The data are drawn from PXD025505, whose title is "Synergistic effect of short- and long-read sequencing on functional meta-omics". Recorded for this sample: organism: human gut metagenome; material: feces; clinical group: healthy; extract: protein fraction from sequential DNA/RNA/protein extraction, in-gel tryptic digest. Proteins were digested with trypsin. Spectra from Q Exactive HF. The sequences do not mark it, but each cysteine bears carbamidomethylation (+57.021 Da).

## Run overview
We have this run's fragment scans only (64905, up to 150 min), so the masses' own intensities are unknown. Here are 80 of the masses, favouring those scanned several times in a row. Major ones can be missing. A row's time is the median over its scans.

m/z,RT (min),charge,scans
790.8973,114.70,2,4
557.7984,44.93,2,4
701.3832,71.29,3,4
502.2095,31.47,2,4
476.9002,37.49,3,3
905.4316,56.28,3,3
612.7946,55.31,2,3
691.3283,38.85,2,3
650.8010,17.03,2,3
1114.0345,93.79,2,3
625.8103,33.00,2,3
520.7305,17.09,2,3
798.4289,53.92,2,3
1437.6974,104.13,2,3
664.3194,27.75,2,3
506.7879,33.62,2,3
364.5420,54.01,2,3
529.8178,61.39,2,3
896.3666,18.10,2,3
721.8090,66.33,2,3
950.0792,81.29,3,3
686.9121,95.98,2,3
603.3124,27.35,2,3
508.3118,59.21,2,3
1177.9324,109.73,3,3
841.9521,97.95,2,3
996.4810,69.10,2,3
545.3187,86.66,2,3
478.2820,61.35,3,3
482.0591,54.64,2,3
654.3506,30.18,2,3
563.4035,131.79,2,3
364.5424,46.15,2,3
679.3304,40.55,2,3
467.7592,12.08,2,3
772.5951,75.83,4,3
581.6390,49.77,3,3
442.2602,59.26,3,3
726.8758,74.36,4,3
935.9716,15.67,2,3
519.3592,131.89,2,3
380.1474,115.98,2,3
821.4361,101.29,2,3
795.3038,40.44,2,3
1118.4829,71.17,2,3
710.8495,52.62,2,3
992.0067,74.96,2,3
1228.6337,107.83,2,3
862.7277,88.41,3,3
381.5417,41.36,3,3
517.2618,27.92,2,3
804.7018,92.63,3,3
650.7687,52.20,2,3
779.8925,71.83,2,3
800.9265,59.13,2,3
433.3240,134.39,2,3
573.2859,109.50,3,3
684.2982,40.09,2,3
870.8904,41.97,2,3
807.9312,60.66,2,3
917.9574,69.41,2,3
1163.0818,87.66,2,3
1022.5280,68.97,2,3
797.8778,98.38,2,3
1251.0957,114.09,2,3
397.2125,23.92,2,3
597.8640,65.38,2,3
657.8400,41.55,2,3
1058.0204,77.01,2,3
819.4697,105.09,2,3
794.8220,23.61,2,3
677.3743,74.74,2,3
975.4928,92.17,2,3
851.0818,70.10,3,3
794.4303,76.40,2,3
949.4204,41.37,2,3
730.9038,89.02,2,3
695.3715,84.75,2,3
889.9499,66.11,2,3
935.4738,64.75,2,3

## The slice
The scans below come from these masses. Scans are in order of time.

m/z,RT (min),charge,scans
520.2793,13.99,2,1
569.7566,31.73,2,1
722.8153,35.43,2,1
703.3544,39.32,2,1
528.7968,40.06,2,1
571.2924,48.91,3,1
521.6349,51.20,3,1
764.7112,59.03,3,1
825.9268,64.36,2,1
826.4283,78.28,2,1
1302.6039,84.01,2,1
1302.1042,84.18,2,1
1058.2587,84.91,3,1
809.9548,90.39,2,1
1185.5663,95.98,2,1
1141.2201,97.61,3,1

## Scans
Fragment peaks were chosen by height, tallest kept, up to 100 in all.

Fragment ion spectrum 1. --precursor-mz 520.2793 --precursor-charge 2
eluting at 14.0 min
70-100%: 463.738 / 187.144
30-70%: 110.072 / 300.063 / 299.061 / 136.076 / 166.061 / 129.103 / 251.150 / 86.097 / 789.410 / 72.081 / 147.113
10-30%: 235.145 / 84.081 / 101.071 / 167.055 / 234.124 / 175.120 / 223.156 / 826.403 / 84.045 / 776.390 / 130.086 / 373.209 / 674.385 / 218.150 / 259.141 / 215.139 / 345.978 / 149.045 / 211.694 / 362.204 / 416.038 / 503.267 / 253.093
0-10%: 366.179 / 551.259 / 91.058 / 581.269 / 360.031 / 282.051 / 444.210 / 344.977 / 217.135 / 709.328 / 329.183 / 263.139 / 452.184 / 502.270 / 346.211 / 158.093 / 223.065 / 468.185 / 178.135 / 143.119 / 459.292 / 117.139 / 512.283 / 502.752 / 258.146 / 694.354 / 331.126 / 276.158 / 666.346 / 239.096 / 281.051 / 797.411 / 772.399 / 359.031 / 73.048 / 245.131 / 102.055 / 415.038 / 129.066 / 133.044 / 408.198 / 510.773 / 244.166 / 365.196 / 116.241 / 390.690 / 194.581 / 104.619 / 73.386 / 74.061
Ion assignments: {"imm. Q-NH3": 84.045, "imm. K-NH3": 84.081, "imm. L/I": 86.097, "imm. Q": 101.071, "imm. H": 110.072, "y1-H2O": 129.103, "y1-NH3": 130.086, "y1": 147.113, "y2": 218.150, "a2": 223.156, "b2": 251.150, "y3-NH3": 329.183, "int. DSQ": 331.126, "y3": 346.211, "b3": 366.179, "int. DSQL": 444.210, "y4": 459.292, "y8^2": 463.738, "int. HDSQ": 468.185, "b5": 581.269, "y6": 674.385, "b6": 694.354, "y7": 789.410}
Plausible peptides: {"IHDSQLQAK": "near certain, 99%"}

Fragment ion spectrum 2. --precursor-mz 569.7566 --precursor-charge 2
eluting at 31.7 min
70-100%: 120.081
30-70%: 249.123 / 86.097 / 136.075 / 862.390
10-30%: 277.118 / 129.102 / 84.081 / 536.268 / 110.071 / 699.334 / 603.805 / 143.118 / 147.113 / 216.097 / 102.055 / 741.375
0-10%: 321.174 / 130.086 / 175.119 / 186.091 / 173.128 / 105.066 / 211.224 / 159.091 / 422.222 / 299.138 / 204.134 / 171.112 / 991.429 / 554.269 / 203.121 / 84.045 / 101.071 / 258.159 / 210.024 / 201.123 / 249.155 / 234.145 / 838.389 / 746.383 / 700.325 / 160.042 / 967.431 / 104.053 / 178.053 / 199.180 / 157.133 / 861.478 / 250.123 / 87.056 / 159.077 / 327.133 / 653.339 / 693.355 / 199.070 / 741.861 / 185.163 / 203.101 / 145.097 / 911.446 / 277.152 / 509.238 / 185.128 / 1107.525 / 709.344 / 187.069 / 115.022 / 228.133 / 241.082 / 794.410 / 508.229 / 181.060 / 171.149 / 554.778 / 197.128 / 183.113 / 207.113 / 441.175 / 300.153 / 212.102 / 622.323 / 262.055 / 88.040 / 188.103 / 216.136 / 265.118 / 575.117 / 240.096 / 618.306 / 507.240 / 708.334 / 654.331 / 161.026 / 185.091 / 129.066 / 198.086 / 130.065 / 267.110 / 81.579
Ion assignments: {"imm. E-H2O": 84.045, "imm. K-NH3": 84.081, "imm. N": 87.056, "imm. E": 102.055, "imm. F": 120.081, "y1-H2O": 129.102, "y1-NH3": 130.086, "imm. Y": 136.075, "y1": 147.113, "int. NT-CO": 188.103, "int. NT-H2O": 198.086, "y4-NH3^2": 203.101, "int. NT": 216.097, "y2-H2O": 216.136, "y2": 234.145, "a2": 249.123, "b2": 277.118, "int. YY-CO": 299.138, "y3": 321.174, "int. YY": 327.133, "y4": 422.222, "int. YYN": 441.175, "y5": 536.268, "y6": 699.334, "y7": 862.390, "y8": 991.429}
Plausible peptides: {"FEYYNTSSK": "near certain, 99%"}

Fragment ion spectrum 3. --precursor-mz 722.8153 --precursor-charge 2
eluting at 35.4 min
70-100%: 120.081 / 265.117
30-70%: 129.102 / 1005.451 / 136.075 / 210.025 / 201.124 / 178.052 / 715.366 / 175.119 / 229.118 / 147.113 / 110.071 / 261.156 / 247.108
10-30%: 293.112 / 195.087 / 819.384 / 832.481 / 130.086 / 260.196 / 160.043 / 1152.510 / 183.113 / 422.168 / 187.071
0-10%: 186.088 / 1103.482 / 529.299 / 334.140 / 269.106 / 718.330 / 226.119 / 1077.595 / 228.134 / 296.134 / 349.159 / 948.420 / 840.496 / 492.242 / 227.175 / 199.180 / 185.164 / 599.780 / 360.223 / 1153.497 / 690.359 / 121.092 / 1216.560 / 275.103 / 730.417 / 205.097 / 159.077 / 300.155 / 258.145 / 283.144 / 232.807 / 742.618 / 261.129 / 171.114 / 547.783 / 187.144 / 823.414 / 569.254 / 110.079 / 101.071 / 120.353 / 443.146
Ion assignments: {"imm. F": 120.081, "y1-H2O": 129.102, "y1-NH3": 130.086, "imm. Y": 136.075, "y1": 147.113, "y2": 261.156, "a2": 265.117, "b2-H2O": 275.103, "b2": 293.112, "int. FGE": 334.140, "y3": 360.223, "b3-H2O": 422.168, "y6": 718.330, "y7": 819.384, "y8": 948.420, "y9": 1005.451, "y10": 1152.510}
Plausible peptides: {"EYFGETNEDVNK": "near certain, 99%"}

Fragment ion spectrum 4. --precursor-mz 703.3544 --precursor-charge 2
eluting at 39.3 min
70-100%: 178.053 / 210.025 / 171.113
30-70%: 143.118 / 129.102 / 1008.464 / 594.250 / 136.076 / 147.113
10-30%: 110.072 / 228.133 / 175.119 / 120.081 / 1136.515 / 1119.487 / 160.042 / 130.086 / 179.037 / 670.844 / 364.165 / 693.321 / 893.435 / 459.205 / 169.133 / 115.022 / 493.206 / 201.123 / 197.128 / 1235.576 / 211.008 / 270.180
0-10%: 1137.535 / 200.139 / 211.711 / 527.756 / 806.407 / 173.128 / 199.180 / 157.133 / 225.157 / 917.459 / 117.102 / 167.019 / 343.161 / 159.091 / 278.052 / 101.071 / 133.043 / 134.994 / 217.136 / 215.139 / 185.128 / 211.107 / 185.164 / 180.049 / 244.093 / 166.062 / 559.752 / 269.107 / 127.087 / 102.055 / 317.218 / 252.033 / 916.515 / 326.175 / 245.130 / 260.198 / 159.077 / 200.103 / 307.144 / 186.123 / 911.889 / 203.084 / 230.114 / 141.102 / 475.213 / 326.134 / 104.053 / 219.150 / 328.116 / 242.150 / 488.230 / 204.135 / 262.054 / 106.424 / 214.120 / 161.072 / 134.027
Ion assignments: {"imm. Q": 101.071, "imm. E": 102.055, "y1-H2O": 129.102, "y1-NH3": 130.086, "imm. C(cam)": 133.043, "a2": 143.118, "y1": 147.113, "b2": 171.113, "b3": 270.180, "y2": 307.144, "int. VQD": 343.161, "y3": 364.165, "y4": 493.206, "y10-H2O^2": 559.752, "y5": 594.250, "y6": 693.321, "y7": 806.407, "y8": 893.435, "y9": 1008.464, "y10-NH3": 1119.487, "y10": 1136.515, "y11": 1235.576}
Plausible peptides: {"AVVQDSLVTEGCK": "near certain, 99%"}

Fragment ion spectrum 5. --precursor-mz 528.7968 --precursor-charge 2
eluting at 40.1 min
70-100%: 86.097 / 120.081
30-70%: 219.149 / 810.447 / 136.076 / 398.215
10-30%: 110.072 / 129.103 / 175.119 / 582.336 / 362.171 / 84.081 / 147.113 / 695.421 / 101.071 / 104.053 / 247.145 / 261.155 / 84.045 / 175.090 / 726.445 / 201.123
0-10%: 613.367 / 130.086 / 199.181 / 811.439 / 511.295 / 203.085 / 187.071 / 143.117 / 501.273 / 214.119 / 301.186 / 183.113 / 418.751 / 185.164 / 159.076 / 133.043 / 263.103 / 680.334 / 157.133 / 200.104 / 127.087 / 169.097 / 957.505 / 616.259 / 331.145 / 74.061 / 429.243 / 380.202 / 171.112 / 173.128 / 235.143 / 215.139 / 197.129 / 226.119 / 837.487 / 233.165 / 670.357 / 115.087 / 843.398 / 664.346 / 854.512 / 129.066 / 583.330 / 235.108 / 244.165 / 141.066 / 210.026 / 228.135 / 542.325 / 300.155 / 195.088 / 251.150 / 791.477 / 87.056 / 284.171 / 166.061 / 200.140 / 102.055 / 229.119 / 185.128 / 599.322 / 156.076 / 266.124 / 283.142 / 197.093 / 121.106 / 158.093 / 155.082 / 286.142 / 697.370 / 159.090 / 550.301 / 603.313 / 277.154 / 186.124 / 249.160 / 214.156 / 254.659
Ion assignments: {"imm. Q-NH3": 84.045, "imm. K-NH3": 84.081, "imm. L/I": 86.097, "imm. Q": 101.071, "imm. M": 104.053, "y1-H2O": 129.103, "y1-NH3": 130.086, "y1": 147.113, "a2": 175.090, "b2": 203.085, "y2": 244.165, "y3": 301.186, "b3": 331.145, "y4": 429.243, "y5": 542.325, "y6": 613.367, "y7": 726.445, "y8-NH3": 837.487, "y8": 854.512}
Plausible peptides: {"MAQLAIQGPK": "near certain, 99%"}

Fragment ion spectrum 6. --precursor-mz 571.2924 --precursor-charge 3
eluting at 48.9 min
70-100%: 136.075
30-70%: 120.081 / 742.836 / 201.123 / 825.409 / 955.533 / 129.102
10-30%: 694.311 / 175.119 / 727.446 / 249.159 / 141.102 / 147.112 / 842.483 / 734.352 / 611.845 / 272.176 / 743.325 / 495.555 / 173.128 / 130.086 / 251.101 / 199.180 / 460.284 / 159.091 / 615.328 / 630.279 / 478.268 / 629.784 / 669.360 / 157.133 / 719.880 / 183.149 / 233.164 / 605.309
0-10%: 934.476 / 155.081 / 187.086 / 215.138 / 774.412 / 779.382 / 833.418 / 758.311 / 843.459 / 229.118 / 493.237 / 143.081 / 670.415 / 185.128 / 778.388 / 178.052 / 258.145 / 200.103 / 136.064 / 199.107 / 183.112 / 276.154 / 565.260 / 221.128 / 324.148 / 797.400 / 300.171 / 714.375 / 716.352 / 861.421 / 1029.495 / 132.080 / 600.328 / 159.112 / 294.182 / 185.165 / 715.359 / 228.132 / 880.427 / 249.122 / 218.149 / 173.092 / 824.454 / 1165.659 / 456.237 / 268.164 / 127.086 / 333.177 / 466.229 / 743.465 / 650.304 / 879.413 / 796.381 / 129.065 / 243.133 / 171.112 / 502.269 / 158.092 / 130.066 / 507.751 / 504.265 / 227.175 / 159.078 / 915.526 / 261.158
Ion assignments: {"y1-H2O": 129.102, "y2-NH3^2": 130.066, "y1-NH3": 130.086, "imm. Y": 136.075, "y1": 147.112, "b2^2": 158.092, "imm. W": 159.091, "b3-NH3^2": 200.103, "y2-H2O": 258.145, "y2": 276.154, "y4": 504.265, "y5": 605.309, "b6": 615.328, "y6-H2O": 716.352, "y6": 734.352, "b7": 778.388, "y7": 833.418, "b8-H2O": 861.421, "y8": 934.476}
Plausible peptides: {"KWTGAAYTVETDIEK": "near certain, 99%"}

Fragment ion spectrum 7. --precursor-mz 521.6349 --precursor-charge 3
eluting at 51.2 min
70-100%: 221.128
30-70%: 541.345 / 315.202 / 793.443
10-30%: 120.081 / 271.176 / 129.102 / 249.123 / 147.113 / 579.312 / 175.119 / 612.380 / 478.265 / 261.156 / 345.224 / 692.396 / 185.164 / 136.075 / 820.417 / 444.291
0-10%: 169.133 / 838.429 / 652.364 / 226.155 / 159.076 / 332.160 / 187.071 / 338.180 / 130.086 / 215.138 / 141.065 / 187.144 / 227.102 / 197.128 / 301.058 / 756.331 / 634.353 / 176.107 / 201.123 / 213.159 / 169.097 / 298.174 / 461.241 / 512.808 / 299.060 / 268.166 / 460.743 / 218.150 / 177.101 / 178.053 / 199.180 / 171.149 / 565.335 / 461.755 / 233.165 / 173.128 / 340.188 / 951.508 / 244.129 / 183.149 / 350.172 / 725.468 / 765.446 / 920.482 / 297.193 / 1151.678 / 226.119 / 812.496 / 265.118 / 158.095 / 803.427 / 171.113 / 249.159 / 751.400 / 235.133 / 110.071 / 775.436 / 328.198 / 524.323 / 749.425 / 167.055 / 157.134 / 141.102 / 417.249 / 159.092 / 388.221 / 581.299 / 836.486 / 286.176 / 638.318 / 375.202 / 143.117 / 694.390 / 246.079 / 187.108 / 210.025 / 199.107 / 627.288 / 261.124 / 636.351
Ion assignments: {"y1-NH3": 158.095, "a2": 159.076, "y1": 175.119, "b2": 187.071, "int. APV": 268.166, "y5^2": 271.176, "y3-NH3": 328.198, "int. PEL": 340.188, "y3": 345.224, "y4": 444.291, "y5-NH3": 524.323, "y5": 541.345, "int. PKPEL": 565.335, "y6": 612.380, "b13-H2O^2": 636.351, "b6": 638.318, "int. PKPELS": 652.364, "y7": 725.468, "b7": 751.400, "y8": 812.496, "b8-H2O": 820.417, "b8": 838.429, "b9": 951.508, "y11": 1151.678}
Plausible peptides: {"GEPKPELSLAPVAVR": "near certain, 99%"}

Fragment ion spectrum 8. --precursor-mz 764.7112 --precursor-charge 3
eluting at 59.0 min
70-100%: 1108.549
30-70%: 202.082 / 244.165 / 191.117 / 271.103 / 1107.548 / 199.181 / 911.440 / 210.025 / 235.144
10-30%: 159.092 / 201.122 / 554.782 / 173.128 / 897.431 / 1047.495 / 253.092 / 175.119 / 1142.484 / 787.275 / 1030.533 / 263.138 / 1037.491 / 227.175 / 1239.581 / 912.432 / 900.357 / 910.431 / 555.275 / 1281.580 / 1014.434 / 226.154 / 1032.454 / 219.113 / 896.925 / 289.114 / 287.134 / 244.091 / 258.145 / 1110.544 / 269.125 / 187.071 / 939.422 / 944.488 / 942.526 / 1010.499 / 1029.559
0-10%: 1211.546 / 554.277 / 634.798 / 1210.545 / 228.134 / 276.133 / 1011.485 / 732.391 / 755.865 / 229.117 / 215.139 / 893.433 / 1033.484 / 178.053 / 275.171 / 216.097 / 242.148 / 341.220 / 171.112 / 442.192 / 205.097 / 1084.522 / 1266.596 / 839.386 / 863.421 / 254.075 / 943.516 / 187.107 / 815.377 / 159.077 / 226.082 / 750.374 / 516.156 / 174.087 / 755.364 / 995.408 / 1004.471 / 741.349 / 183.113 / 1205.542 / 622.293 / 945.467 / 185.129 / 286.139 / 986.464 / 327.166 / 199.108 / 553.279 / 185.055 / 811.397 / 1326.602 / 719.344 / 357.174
Ion assignments: {"a2": 199.181, "b2": 227.175, "y2-NH3": 258.145, "y2": 275.171, "y13^2": 741.349, "y17^2": 911.440, "y19^2": 1033.484, "y9": 1047.495, "y10": 1210.545, "y10+i": 1211.546, "y11": 1281.580}
Plausible peptides: {"IIN[Deamidated]EPTAASLAYGIDKEDDQK": "toss-up, 60%", "IINEPTAASLAYGIDKEDDQK isolated at M+1": "long shot, 5%"}
The 1 Da shift has two readings: isotope or deamidation.

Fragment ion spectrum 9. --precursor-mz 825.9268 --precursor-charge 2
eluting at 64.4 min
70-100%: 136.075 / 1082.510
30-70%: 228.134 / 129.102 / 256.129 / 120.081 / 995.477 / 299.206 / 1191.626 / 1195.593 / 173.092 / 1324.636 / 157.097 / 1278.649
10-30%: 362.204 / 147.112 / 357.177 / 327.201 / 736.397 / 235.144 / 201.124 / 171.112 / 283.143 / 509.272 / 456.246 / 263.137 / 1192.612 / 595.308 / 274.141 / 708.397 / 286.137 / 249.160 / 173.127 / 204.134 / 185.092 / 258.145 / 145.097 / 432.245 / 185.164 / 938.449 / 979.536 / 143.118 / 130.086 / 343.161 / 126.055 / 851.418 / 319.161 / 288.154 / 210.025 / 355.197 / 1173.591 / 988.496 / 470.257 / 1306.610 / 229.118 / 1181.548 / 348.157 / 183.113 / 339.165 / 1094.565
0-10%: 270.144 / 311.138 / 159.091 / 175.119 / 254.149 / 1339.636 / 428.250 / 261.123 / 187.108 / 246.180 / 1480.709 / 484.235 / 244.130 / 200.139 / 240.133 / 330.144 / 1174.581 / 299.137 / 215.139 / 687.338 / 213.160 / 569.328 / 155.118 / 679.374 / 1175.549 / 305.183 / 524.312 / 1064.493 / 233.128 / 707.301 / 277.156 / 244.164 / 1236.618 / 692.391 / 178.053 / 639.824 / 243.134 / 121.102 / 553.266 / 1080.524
Ion assignments: {"imm. F": 120.081, "y1-H2O": 129.102, "y1-NH3": 130.086, "a2": 143.118, "y1": 147.112, "b2": 171.112, "a3": 200.139, "b3": 228.134, "int. ISG-H2O": 240.133, "int. ISG": 258.145, "int. GVE": 286.137, "y3-NH3": 288.154, "a4": 299.206, "y3": 305.183, "b4": 327.201, "int. DGGL": 343.161, "int. AGVE": 357.177, "y4": 362.204, "a5": 428.250, "b5": 456.246, "y5": 509.272, "b6": 569.328, "y7": 679.374, "y8": 736.397, "y9": 851.418, "y10": 938.449, "y11": 995.477, "y12-H2O": 1064.493, "y12": 1082.510, "y13": 1195.593, "y14-H2O": 1306.610, "y14": 1324.636, "y16": 1480.709}
Plausible peptides: {"VAGVEISGSDGGLFGGTK": "very likely, 90%"}

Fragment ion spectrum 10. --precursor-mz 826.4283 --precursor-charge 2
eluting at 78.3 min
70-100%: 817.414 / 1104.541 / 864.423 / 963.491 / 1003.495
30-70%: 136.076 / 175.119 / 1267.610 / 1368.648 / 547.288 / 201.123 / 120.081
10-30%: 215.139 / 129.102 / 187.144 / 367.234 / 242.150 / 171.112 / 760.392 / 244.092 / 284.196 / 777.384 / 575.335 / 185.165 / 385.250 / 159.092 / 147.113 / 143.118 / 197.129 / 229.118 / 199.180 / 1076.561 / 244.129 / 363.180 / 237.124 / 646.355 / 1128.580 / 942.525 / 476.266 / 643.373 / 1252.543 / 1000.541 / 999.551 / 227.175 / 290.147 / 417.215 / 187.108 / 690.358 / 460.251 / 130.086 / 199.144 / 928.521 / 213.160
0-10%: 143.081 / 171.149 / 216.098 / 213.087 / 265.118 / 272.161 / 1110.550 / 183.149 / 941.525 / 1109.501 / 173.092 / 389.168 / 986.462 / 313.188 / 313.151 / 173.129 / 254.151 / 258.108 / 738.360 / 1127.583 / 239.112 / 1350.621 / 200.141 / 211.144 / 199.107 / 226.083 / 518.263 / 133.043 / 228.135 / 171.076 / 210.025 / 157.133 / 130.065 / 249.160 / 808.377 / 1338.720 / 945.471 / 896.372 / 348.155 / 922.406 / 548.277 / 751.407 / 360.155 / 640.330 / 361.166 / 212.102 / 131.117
Ion assignments: {"imm. Y": 136.076, "a2": 143.118, "imm. W": 159.092, "b2": 171.112, "y1": 175.119, "int. VS": 187.108, "int. IT-CO": 187.144, "int. IT-H2O": 197.129, "int. LI-CO": 199.180, "int. ID-CO": 201.123, "int. IT": 215.139, "int. LI": 227.175, "int. ID": 229.118, "int. TY-CO": 237.124, "int. VSG": 244.129, "int. TY": 265.118, "b3": 284.196, "y2": 290.147, "b4-H2O": 367.234, "b4": 385.250, "y4": 460.251, "y5": 547.288, "y6": 646.355, "y7": 760.392, "y8": 817.414, "y9-NH3": 986.462, "y9": 1003.495, "y10": 1104.541, "y11": 1267.610, "y12-H2O": 1350.621, "y12": 1368.648}
Plausible peptides: {"GLITYTWGNVSGIDR": "near certain, 99%"}

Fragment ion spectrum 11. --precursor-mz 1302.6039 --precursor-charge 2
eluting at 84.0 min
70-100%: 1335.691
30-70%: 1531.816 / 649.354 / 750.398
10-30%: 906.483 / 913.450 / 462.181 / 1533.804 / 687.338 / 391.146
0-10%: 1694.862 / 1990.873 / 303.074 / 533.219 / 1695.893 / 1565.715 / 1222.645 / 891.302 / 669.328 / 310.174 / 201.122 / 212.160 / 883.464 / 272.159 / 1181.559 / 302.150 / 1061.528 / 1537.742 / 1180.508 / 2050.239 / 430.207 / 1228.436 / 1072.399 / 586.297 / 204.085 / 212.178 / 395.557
Ion assignments: {"int. VT": 201.122, "int. PGF": 302.150, "y2": 310.174, "b3": 391.146, "int. PGFQ": 430.207, "b4": 462.181, "b5": 533.219, "int. PGFQGV": 586.297, "y5": 649.354, "y6": 750.398, "b8-H2O": 891.302, "y8": 906.483, "b9": 1072.399, "y12": 1335.691, "y14": 1531.816, "y15": 1694.862}
Plausible peptides: {"MVCAACDTYPVPGFQGVTPLEYK isolated at M+1": "very likely, 90%"}

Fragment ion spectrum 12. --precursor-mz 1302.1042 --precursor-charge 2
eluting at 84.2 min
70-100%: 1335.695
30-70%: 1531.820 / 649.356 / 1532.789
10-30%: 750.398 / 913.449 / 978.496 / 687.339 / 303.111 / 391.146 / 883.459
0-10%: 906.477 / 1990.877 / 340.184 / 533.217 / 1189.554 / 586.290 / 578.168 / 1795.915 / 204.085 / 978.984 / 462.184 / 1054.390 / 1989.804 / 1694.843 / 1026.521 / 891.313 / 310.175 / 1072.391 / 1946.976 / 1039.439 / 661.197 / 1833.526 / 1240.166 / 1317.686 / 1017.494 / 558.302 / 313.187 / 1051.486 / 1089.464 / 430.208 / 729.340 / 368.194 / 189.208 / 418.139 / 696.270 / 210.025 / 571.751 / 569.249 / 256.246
Ion assignments: {"int. CAA": 303.111, "y2": 310.175, "int. PLE": 340.184, "b3": 391.146, "int. AACD": 418.139, "int. PGFQ": 430.208, "b4": 462.184, "b5": 533.217, "y5": 649.356, "y6": 750.398, "b8-H2O": 891.313, "y8": 906.477, "b9-H2O": 1054.390, "b9": 1072.391, "y12-H2O": 1317.686, "y12": 1335.695, "y14": 1531.820, "y16": 1795.915}
Plausible peptides: {"MVCAACDTYPVPGFQGVTPLEYK": "very likely, 90%"}

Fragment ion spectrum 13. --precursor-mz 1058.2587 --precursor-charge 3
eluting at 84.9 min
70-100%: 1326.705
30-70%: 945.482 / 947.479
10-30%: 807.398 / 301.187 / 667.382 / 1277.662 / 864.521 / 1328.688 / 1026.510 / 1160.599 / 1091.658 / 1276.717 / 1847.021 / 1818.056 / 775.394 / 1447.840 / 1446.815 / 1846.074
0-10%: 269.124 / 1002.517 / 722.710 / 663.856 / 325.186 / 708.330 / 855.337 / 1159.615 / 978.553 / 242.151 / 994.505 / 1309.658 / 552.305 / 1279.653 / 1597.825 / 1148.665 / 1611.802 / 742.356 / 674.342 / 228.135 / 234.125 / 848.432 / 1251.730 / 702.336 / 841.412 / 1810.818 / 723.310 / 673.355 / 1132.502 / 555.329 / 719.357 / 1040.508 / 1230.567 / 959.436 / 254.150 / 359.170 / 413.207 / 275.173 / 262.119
Ion assignments: {"int. NL": 228.135, "int. LQ": 242.151, "y3": 301.187, "int. IPN": 325.186, "b5": 555.329, "y13^2": 663.856, "b13^2": 667.382, "y7": 674.342, "y8": 775.394, "b8": 864.521, "y10": 1002.517, "b10": 1091.658, "b11": 1148.665, "b12": 1276.717, "y13-NH3": 1309.658, "y13": 1326.705, "b14": 1446.815, "y16": 1597.825, "a18": 1818.056, "b18": 1846.074}
Plausible peptides: {"VLADRPIVNLGQGLQGTIPNLNITTSGQPGK isolated at M+1": "very likely, 90%"}

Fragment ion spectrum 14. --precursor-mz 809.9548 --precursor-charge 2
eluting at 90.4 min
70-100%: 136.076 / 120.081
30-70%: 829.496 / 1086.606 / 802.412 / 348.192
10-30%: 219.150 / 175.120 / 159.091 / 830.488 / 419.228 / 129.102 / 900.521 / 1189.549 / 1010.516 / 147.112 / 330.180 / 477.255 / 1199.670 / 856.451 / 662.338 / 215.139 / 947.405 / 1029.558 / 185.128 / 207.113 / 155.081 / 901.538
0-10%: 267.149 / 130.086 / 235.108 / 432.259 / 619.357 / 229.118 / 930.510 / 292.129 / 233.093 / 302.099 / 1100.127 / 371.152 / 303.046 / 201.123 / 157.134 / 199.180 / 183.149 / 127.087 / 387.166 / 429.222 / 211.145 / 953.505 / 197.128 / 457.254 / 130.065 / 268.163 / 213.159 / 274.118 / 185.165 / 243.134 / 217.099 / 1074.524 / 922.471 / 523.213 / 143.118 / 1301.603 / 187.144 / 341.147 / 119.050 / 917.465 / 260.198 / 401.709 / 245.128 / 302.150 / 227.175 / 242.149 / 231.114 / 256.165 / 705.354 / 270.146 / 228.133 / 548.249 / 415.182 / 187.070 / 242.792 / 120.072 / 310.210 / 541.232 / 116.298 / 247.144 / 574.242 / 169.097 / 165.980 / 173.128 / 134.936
Ion assignments: {"imm. F": 120.081, "imm. Y": 136.076, "a2": 157.134, "int. AP": 169.097, "y1": 175.120, "int. PL-CO": 183.149, "b2": 185.128, "int. GE": 187.070, "int. YA-CO": 207.113, "int. PL": 211.145, "int. YA": 235.108, "int. ALG": 242.149, "b3-H2O": 330.180, "b3": 348.192, "b4": 419.228, "y5": 619.357, "y7": 829.496, "y8": 900.521, "y9": 1029.558, "y10": 1086.606, "y11": 1199.670}
Plausible peptides: {"ALYALGEAPLPSFIR isolated at M+1": "near certain, 99%"}

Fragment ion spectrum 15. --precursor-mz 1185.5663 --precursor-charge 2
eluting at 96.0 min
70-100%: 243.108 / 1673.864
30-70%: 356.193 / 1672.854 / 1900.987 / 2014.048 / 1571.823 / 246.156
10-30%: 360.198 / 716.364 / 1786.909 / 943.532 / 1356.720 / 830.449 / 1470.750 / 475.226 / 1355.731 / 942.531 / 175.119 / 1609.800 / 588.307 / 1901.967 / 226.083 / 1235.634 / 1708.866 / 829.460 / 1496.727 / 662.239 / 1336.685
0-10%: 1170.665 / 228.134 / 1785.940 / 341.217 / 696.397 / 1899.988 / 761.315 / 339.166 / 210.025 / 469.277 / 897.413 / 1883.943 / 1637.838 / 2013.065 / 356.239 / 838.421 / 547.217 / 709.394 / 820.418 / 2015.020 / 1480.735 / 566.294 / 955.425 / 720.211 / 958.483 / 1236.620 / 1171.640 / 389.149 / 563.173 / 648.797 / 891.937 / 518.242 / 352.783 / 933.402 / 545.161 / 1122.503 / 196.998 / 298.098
Ion assignments: {"b5-H2O": 545.161, "b5": 563.173, "b6": 662.239, "b7": 761.315, "y11": 1235.634, "y12": 1336.685, "y13": 1496.727, "y14": 1609.800, "y15": 1708.866}
Plausible peptides: {"DASCEVVICTPYTDLVTAVEK": "very likely, 85%"}
Probably co-isolated: NQILNLTTDNANILLQIDNAR/2 at m/z 1184.14, with y1 175.119, b2 243.108, y2 246.156, b3 356.193, y3 360.198, y5 588.307, b6 696.397, y6 716.364, y8 942.531

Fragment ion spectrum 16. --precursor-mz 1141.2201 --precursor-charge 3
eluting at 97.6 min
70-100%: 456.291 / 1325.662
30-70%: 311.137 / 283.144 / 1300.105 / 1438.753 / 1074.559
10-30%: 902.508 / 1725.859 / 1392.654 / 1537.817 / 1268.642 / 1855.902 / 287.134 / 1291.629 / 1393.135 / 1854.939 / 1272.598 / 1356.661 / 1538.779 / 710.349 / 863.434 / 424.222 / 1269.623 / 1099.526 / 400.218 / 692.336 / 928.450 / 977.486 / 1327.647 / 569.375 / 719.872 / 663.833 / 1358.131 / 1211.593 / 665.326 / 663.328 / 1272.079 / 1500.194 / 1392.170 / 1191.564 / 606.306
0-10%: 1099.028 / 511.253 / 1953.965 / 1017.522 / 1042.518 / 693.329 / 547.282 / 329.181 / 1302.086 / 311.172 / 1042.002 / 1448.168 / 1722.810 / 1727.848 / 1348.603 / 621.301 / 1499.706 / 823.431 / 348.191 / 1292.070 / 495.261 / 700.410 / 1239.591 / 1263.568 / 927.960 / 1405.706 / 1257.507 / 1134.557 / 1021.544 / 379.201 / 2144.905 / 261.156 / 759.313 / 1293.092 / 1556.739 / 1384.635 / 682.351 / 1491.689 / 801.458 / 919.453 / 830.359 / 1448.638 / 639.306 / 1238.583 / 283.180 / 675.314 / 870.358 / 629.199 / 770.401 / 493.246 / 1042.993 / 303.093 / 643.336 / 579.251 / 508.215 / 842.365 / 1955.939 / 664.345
Ion assignments: {"int. FL": 261.156, "a2": 283.144, "int. SQA": 287.134, "b2": 311.137, "int. LSQ-H2O": 311.172, "int. LSQ": 329.181, "int. FLS": 348.191, "int. LSQA": 400.218, "b3": 424.222, "y4": 456.291, "b4-H2O": 493.246, "b4": 511.253, "y5": 569.375, "y11^2": 606.306, "b5-H2O": 621.301, "b5": 639.306, "y13^2": 663.328, "y13^2+i": 663.833, "a6": 682.351, "b6-H2O": 692.336, "b6-NH3": 693.329, "y6": 700.410, "b6": 710.349, "y14^2": 719.872, "y7": 801.458, "b7": 823.431, "y17^2": 863.434, "y8": 902.508, "y18-NH3^2": 919.453, "y18^2": 927.960, "y19^2": 977.486, "y9": 1017.522, "y20^2": 1042.002, "y10": 1074.559, "y21^2": 1099.028, "y21^2+i": 1099.526, "y22^2": 1134.557, "y23^2": 1191.564, "y12": 1268.642, "y25^2": 1300.105, "b25-H2O^2": 1302.086, "y13": 1325.662, "y26^2": 1356.661, "y27^2": 1392.170, "y14": 1438.753, "y29^2": 1499.706, "y15": 1537.817, "y17": 1725.859, "y18": 1854.939, "y19": 1953.965}
Plausible peptides: {"YFLSQALGCNANEVEGMVIGGHGDTTMIPLAR": "near certain, 99%"}

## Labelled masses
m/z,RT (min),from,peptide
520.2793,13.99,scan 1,IHDSQLQAK
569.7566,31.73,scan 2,FEYYNTSSK
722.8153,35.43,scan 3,EYFGETNEDVNK
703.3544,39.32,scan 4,AVVQDSLVTEGCK
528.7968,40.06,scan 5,MAQLAIQGPK
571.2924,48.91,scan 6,KWTGAAYTVETDIEK
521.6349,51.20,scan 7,GEPKPELSLAPVAVR
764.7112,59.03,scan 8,IIN[Deamidated]EPTAASLAYGIDKEDDQK (uncertain)
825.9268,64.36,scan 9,VAGVEISGSDGGLFGGTK
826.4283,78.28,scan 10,GLITYTWGNVSGIDR
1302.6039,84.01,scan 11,MVCAACDTYPVPGFQGVTPLEYK isolated at M+1
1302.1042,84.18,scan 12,MVCAACDTYPVPGFQGVTPLEYK
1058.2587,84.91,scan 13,VLADRPIVNLGQGLQGTIPNLNITTSGQPGK isolated at M+1
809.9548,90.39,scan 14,ALYALGEAPLPSFIR isolated at M+1
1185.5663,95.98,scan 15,DASCEVVICTPYTDLVTAVEK
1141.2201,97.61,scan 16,YFLSQALGCNANEVEGMVIGGHGDTTMIPLAR